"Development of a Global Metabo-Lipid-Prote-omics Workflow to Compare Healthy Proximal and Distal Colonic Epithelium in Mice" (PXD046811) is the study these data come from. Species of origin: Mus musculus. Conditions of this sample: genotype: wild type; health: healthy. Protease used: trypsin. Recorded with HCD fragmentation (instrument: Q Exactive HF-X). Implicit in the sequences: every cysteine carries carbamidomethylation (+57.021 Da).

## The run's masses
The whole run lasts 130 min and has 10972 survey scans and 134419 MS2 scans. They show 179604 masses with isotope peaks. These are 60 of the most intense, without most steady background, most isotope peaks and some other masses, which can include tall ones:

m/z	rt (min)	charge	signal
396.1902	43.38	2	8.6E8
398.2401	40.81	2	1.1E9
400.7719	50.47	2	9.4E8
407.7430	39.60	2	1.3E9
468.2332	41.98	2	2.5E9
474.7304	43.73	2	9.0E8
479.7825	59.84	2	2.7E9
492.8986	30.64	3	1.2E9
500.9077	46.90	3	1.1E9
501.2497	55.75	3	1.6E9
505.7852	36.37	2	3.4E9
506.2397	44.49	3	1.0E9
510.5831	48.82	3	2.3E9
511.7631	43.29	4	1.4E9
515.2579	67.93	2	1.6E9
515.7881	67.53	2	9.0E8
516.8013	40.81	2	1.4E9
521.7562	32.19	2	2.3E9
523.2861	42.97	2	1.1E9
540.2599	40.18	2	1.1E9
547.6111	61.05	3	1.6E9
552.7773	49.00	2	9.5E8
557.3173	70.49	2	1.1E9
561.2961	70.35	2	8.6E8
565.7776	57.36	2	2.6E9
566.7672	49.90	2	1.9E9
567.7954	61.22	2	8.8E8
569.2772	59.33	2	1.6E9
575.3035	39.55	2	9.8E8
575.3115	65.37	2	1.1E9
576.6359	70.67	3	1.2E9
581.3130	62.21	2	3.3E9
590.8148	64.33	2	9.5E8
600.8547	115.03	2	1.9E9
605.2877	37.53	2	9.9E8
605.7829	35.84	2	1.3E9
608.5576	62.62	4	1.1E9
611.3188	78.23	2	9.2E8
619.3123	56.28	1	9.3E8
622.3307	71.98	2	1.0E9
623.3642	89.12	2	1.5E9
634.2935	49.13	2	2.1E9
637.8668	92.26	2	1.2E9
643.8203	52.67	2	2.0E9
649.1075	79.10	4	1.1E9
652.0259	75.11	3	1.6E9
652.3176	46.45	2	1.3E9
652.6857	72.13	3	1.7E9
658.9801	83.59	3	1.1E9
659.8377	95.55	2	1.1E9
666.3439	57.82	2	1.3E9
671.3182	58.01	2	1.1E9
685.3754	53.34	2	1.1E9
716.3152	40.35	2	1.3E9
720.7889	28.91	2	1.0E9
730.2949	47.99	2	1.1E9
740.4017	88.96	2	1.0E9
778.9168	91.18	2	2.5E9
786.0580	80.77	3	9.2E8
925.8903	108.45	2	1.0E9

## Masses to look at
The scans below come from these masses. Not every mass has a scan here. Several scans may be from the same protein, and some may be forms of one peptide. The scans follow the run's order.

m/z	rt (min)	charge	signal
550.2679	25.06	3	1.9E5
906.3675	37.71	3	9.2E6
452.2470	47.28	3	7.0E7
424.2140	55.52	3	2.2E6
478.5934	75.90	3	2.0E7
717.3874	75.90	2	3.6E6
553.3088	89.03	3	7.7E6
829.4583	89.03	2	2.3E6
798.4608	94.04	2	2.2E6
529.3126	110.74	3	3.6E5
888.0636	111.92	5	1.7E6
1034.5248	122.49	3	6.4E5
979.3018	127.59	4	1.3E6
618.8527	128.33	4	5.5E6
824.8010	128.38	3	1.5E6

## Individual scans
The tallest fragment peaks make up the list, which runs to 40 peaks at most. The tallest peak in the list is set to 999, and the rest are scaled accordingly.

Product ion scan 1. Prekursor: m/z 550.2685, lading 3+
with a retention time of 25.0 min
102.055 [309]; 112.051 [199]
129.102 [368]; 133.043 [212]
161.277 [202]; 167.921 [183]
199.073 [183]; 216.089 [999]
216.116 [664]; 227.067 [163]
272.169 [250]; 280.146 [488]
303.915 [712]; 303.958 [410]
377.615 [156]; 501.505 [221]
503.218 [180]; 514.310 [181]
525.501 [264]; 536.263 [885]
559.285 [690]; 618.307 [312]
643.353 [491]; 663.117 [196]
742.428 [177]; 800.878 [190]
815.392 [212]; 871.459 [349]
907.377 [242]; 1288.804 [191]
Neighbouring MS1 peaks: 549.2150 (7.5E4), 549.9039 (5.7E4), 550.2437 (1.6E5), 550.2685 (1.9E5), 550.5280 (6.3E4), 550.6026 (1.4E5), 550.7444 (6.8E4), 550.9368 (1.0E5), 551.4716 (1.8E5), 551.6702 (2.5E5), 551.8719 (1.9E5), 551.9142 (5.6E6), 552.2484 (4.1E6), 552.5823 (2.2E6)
Peak labels: y4 = 514.310, y5 = 643.353, y6 = 742.428, y7 = 871.459, b5 = 618.307, b7 = 907.377, y1-18 = 129.102, imm(E) = 102.055, imm(C(cam)) = 133.043
Call: RVTCTCEVENRPK, high, 90%
Source protein: N-chimaerin (Chn1, Q91V57)

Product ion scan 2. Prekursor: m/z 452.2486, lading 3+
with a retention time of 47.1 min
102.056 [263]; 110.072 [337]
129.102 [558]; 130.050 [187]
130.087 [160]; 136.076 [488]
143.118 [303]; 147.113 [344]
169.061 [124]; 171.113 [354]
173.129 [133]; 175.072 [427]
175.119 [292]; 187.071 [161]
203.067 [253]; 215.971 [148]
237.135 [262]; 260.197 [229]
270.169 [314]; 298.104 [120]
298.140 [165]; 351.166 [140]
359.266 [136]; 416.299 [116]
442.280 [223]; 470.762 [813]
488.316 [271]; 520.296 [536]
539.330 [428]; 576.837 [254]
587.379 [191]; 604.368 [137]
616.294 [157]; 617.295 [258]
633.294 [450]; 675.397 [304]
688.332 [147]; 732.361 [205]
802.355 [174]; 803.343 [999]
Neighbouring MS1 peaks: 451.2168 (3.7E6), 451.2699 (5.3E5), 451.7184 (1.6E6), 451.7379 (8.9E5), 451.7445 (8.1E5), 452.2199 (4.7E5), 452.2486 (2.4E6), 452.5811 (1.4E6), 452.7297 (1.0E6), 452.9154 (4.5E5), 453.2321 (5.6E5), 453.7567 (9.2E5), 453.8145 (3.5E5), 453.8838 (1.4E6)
Peak labels: y1 = 175.119, y3 = 416.299, y6 = 675.397, y8(2+) = 470.762, y9(2+) = 520.296, y10(2+) = 576.837, b2 = 203.067, b3-18 = 298.140, a2 = 175.072, imm(H) = 110.072
Call: DSIVHQAGMLKR, very high, 99%
Source protein: Actin-related protein 2/3 complex subunit 2 (Arpc2, Q9CVB6)

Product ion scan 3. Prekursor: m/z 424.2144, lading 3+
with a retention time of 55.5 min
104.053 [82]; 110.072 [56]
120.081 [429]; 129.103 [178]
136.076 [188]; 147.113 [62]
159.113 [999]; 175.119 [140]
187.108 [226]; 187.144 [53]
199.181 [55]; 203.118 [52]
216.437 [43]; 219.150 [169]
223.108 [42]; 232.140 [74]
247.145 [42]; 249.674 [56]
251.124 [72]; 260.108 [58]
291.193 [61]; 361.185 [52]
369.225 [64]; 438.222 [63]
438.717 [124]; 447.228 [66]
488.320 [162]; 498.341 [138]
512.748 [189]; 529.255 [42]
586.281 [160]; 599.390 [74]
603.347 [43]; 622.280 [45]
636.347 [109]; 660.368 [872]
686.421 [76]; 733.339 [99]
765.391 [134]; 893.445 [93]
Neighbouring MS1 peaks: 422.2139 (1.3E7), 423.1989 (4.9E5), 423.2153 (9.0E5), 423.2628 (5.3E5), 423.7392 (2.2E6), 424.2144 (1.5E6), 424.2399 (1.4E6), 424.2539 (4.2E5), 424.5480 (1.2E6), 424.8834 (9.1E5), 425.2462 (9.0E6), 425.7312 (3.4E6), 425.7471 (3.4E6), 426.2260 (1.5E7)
Peak labels: y1 = 175.119, y2 = 232.140, y3 = 361.185, y5 = 636.347, y6 = 765.391, y7 = 893.445, y7(2+) = 447.228, y8(2+) = 512.748, y9(2+) = 586.281, b2 = 247.145, y7-18(2+) = 438.222, y7-17(2+) = 438.717, a2 = 219.150, imm(M) = 104.053, imm(F) = 120.081
Call: VFMQEFKEGR, very high, 99%
Source protein: Actin-related protein 2/3 complex subunit 2 (Arpc2, Q9CVB6)

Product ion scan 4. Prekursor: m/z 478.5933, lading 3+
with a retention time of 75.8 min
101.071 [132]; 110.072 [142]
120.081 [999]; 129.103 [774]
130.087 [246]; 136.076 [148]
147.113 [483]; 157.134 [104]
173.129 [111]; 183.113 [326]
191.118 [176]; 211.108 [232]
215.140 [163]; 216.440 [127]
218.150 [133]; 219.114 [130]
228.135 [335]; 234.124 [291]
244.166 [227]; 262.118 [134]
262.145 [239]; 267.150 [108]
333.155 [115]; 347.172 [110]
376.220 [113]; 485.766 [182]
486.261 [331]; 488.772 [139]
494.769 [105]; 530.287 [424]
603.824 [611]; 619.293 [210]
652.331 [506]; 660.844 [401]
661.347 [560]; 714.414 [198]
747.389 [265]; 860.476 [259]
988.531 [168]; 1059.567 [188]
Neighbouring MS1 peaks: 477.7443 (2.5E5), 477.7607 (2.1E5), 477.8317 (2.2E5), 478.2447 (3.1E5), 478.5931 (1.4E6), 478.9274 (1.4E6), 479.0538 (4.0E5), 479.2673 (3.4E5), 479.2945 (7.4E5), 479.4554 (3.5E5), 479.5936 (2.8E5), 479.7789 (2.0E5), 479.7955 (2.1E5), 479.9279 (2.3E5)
Peak labels: y1 = 147.113, y5 = 619.293, y6 = 747.389, y7 = 860.476, y8 = 988.531, y8(2+) = 494.769, y9 = 1059.567, y9(2+) = 530.287, y10(2+) = 603.824, y11(2+) = 660.844, b2 = 228.135, y1-18 = 129.103, y1-17 = 130.087, y8-18(2+) = 485.766, y8-17(2+) = 486.261, y11-17(2+) = 652.331, b2-17 = 211.108, internal FA-28 = 191.118, internal FA = 219.114, internal NF-28 = 234.124, internal NF = 262.118, internal NFA = 333.155, internal FAQ = 347.172, imm(Q) = 101.071, imm(F) = 120.081, y11(2+) iso1 = 661.347
Call: LNFAQLKEEVDK, very high, 99%
Source protein: Medium-chain acyl-CoA ligase ACSF2, mitochondrial (Acsf2, Q8VCW8)

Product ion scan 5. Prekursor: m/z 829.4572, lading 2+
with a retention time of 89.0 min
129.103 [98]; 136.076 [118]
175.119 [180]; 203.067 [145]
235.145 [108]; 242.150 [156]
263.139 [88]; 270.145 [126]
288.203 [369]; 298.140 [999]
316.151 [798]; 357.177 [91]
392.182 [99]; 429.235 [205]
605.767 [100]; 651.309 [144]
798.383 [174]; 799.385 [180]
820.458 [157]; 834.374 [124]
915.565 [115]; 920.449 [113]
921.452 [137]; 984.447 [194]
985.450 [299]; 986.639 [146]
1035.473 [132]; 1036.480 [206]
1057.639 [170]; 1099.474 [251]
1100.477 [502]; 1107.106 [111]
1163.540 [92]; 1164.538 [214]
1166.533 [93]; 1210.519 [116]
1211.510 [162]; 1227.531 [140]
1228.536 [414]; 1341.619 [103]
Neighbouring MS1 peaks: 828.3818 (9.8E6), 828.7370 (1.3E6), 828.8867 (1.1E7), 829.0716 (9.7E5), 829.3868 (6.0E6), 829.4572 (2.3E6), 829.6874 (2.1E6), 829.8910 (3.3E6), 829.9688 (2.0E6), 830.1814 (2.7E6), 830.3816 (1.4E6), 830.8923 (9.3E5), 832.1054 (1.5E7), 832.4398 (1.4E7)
Peak labels: y1 = 175.119, y2 = 288.203, y9 = 915.565, y11 = 1057.639, prec-18(2+) = 820.458
Call: EEVDKAASGLLSIGLR, moderate, 75%; or ADRRSLLAEIEDLR picked at isotope +1, very low, 10%
Source protein: Medium-chain acyl-CoA ligase ACSF2, mitochondrial (Acsf2, Q8VCW8), if the peptide is right
Probable co-eluting peptide: DSLLQDGEFTM(ox)DLR/2 at m/z 828.38, with b2 = 203.067, b3 = 316.151, b4 = 429.235, y5 = 651.309, y6 = 798.383, y8 = 984.447, y9 = 1099.474, y10 = 1227.531

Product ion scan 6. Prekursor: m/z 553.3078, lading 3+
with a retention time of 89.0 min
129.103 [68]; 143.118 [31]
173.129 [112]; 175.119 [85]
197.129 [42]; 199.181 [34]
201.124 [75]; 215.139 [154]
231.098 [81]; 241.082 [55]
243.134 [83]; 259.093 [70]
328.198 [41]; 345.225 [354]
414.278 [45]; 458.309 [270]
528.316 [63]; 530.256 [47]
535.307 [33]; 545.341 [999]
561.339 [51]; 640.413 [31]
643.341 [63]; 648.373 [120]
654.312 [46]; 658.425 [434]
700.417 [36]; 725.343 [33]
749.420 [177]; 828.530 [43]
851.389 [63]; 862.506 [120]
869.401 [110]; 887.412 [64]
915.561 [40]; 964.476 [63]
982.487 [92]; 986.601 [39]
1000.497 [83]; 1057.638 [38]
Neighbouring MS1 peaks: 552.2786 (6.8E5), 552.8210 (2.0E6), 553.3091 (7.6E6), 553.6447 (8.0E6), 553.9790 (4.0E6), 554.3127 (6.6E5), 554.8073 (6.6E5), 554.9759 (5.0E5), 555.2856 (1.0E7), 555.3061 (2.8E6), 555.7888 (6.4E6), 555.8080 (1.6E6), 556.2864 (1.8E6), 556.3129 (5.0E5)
Peak labels: y1 = 175.119, y3 = 345.225, y4 = 458.309, y5 = 545.341, y6 = 658.425, y8 = 828.530, y9 = 915.561, y10 = 986.601, y11 = 1057.638, y14(2+) = 700.417, b2 = 259.093, b9 = 887.412, b10 = 1000.497, y3-17 = 328.198, y5-17 = 528.316, y6-18 = 640.413, b2-18 = 241.082, b6-18 = 654.312, b7-18 = 725.343, b9-18 = 869.401, b10-18 = 982.487, a2 = 231.098, internal LS-28 = 173.129, internal LS = 201.124
Call: EEVDKAASGLLSIGLR, very high, 99%
Source protein: Medium-chain acyl-CoA ligase ACSF2, mitochondrial (Acsf2, Q8VCW8)
Probable co-eluting peptide: ELLTSFGPLK/2 at m/z 552.82, with b2 = 243.134, y5 = 561.339, y6 = 648.373, y7 = 749.420, y8 = 862.506

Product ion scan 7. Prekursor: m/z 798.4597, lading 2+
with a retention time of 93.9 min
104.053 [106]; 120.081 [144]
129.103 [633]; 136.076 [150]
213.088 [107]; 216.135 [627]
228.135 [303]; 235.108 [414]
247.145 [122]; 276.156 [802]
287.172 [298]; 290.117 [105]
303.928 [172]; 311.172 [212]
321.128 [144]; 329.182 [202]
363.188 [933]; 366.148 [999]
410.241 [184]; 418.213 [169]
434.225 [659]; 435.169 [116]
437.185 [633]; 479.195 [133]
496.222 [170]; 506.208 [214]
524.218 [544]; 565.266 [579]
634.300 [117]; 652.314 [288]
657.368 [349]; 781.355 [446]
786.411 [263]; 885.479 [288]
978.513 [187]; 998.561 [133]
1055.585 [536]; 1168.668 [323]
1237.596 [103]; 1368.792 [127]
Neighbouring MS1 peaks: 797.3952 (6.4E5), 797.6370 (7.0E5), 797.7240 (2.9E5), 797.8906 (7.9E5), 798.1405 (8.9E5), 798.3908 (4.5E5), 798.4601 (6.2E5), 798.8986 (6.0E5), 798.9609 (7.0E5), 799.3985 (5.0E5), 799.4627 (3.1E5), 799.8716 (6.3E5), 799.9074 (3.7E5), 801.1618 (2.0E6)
Peak labels: y6 = 657.368, y7 = 786.411, y8 = 885.479, y9 = 998.561, y10 = 1055.585, y11 = 1168.668, y13 = 1368.792, b2 = 228.135, b3 = 329.182, b3-18 = 311.172, b4-18 = 410.241
Call: VQTVLGLVEPSQLGR, very high, 99%
Source protein: N-acetyltaurine hydrolase (Pter, Q60866)

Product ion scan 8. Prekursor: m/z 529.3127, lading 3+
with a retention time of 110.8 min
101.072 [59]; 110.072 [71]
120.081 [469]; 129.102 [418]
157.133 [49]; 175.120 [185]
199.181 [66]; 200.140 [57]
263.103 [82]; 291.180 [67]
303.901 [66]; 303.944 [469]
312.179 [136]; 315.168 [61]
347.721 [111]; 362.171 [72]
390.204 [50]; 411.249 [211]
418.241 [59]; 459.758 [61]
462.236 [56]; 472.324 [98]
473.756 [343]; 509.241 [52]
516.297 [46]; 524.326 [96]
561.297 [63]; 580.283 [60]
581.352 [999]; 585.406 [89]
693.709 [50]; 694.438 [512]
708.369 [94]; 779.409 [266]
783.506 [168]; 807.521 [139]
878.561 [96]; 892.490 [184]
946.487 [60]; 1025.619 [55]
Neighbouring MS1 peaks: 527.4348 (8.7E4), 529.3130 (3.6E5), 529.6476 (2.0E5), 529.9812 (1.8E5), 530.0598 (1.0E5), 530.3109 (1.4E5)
Peak labels: y1 = 175.120, y2 = 312.179, y3 = 411.249, y4 = 524.326, y5 = 581.352, y5(2+) = 291.180, y6 = 694.438, y6(2+) = 347.721, y7 = 807.521, y8 = 878.561, y9 = 1025.619, b2 = 200.140, b3 = 315.168, b4 = 462.236, b5 = 561.297, b6 = 708.369, b7 = 779.409, b7(2+) = 390.204, b8 = 892.490, internal DF = 263.103, internal DFV = 362.171, internal DFVF = 509.241, imm(H) = 110.072, imm(F) = 120.081
Call: AKDFVFALLGLVHR, very high, 99%
Source protein: Transmembrane protein 102 (Tmem102, Q3UPR7)

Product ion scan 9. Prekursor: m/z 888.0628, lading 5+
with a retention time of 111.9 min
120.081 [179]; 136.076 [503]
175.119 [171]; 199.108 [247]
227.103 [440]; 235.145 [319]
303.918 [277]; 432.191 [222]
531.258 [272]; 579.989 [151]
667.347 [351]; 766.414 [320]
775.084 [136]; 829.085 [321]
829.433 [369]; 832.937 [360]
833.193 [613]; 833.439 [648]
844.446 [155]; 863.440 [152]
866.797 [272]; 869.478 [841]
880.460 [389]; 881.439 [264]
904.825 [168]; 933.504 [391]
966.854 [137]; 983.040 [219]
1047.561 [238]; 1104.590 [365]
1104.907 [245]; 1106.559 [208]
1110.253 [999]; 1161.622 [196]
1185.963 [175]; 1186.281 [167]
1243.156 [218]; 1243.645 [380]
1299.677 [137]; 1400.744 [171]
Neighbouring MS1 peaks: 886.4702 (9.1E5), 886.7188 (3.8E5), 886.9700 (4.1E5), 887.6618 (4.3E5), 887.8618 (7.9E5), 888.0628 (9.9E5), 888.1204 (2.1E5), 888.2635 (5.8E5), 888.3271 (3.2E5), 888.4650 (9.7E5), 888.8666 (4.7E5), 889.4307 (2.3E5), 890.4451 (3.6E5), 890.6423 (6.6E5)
Peak labels: y1 = 175.119, y16(2+) = 869.478, y16(3+) = 579.989, y18(2+) = 983.040, y19(2+) = 1047.561, y21(2+) = 1161.622, y22(2+) = 1243.156, y23(3+) = 866.797, y25(3+) = 933.504, y30(3+) = 1110.253, b6 = 667.347, b7 = 766.414, b8 = 880.460, b10 = 1106.559, b8-17 = 863.440, a2 = 235.145, internal PE-28 = 199.108, internal PE = 227.103, internal PGYN = 432.191, internal PGYNV = 531.258, imm(F) = 120.081, imm(Y) = 136.076
Call: VYGSFLVNPEPGYNVSLLYDLENLPASKDSIVHQAGMLKR picked at isotope +2, moderate, 65%; or VYGSFLVNPEPGYN(deam)VSLLYDLENLPASKDSIVHQAGMLKR picked at isotope +1, very low, 20%
Source protein: Actin-related protein 2/3 complex subunit 2 (Arpc2, Q9CVB6)

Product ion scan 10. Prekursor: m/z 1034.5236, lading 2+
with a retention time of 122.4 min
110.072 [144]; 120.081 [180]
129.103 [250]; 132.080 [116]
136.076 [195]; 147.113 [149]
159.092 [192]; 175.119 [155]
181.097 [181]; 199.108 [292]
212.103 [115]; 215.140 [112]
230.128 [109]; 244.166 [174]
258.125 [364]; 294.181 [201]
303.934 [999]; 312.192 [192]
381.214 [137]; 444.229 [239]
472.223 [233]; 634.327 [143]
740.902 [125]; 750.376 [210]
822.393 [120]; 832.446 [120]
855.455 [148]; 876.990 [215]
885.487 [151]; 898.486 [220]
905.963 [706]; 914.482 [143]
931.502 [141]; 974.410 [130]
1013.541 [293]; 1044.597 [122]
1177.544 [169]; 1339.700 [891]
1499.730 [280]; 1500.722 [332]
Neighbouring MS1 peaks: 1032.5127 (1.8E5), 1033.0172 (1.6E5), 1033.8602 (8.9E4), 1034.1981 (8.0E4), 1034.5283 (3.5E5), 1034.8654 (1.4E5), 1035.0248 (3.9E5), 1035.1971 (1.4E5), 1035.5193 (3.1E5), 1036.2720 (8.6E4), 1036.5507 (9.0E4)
Peak labels: y1 = 147.113, y7 = 914.482, y8 = 1013.541, y11 = 1339.700, y12 = 1499.730, y12(2+) = 750.376, y15(2+) = 905.963, b2 = 258.125, y1-18 = 129.103, a2 = 230.128, internal PTL-18 = 294.181, internal PTL = 312.192, internal PTLC = 472.223, imm(F) = 120.081, imm(W) = 159.092, y12 iso1 = 1500.722
Call: AWPTLCPTQVTSWFFVK, high, 90%
Source protein: Transmembrane protein 102 (Tmem102, Q3UPR7)

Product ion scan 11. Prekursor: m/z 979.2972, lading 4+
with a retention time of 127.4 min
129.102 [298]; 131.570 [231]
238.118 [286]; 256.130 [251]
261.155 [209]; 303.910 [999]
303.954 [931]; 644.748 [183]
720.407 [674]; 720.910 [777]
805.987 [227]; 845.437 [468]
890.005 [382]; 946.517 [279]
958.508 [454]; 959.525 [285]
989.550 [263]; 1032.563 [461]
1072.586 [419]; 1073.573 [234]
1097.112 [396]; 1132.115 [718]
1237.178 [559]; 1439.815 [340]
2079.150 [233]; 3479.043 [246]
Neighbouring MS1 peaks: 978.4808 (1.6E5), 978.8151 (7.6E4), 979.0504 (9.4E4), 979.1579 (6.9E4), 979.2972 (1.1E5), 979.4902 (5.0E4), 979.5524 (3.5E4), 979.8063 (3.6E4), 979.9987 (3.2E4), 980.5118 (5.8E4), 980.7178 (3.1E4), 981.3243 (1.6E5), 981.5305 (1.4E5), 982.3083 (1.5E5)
Peak labels: y3 = 261.155, y9 = 845.437, y10 = 958.508, y15 = 1439.815, y15(2+) = 720.407, b19(2+) = 989.550, b22(2+) = 1132.115, b24(2+) = 1237.178, y1-18 = 129.102, y20-17(2+) = 959.525, internal PGT-18 = 238.118, internal PGT = 256.130, y15(2+) iso1 = 720.910
Call: AQPGALKSERLPDLTTVISVDAPLPGTLLLDDIVAAGGK picked at isotope +2, low, 60%
Source protein: Medium-chain acyl-CoA ligase ACSF2, mitochondrial (Acsf2, Q8VCW8), if the peptide is right

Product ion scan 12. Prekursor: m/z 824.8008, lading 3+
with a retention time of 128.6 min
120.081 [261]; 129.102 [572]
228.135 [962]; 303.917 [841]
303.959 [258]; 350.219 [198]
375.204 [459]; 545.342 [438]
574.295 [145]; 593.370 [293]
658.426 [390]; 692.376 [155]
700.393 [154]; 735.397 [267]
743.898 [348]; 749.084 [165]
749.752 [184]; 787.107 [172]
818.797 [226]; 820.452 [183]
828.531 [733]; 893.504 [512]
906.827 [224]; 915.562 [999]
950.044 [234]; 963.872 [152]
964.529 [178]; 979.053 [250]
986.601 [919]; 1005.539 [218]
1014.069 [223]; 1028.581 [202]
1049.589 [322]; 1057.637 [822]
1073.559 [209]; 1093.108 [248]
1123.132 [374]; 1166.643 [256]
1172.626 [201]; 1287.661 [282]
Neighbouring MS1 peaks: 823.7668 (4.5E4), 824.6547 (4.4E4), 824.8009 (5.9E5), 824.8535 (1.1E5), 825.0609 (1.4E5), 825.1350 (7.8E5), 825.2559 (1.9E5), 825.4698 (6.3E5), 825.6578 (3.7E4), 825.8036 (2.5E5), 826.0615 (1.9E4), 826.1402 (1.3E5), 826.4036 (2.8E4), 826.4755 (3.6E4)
Relative to scan 6, the neutral mass is about 814.48 Da heavier. The peaks in common include scan 6's y5, y6, y8, y9, y10 and y11. Moved by the same mass: that scan's b2 to 1073.559 (b9 here).
Peak labels: y5 = 545.342, y6 = 658.426, y8 = 828.531, y9 = 915.562, y10 = 986.601, y11 = 1057.637, y12(2+) = 593.370, y17(2+) = 893.504, y18(2+) = 950.044, y20(2+) = 1049.589, y21(2+) = 1123.132, y22(3+) = 787.107, b2 = 228.135, b3 = 375.204, b5 = 574.295, b9 = 1073.559, b10 = 1172.626, b11 = 1287.661, b13(2+) = 743.898, b18(2+) = 964.529, b21(2+) = 1093.108, y16-18(2+) = 820.452, prec-18(3+) = 818.797, imm(F) = 120.081
Call: LNFAQLKEEVDKAASGLLSIGLR, very high, 99%
Source protein: Medium-chain acyl-CoA ligase ACSF2, mitochondrial (Acsf2, Q8VCW8)

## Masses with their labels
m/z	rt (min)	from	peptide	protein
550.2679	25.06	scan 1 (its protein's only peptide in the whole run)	RVTCTCEVENRPK	Chn1 (rests on one peptide)
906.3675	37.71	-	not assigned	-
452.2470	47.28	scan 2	DSIVHQAGMLKR	Arpc2
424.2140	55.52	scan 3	VFMQEFKEGR	Arpc2
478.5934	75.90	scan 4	LNFAQLKEEVDK	Acsf2
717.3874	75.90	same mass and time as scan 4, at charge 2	LNFAQLKEEVDK	Acsf2
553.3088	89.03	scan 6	EEVDKAASGLLSIGLR	Acsf2
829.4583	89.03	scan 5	EEVDKAASGLLSIGLR (uncertain)	Acsf2, if the peptide is right
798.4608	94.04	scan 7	VQTVLGLVEPSQLGR	Pter
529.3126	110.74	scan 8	AKDFVFALLGLVHR	Tmem102
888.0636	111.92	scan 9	VYGSFLVNPEPGYNVSLLYDLENLPASKDSIVHQAGMLKR picked at isotope +2 (uncertain)	Arpc2
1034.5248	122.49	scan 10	AWPTLCPTQVTSWFFVK	Tmem102
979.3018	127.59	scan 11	AQPGALKSERLPDLTTVISVDAPLPGTLLLDDIVAAGGK picked at isotope +2 (uncertain)	Acsf2, if the peptide is right
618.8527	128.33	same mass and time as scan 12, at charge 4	LNFAQLKEEVDKAASGLLSIGLR	Acsf2
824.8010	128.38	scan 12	LNFAQLKEEVDKAASGLLSIGLR	Acsf2

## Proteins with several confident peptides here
- Scans 2, 3 and 9: 3 peptides of Actin-related protein 2/3 complex subunit 2 (Arpc2, Q9CVB6). These scans cover residues 79-118 and 180-189 of its 300 residues.
- Scans 4, 6 and 12: 3 peptides of Medium-chain acyl-CoA ligase ACSF2, mitochondrial (Acsf2, Q8VCW8). These scans cover residues 100-122 of its 615 residues. Scans 5 and 11 may belong here too.
- Scans 8 and 10: 2 peptides of Transmembrane protein 102 (Tmem102, Q3UPR7). These scans cover residues 63-76 and 258-274 of its 509 residues.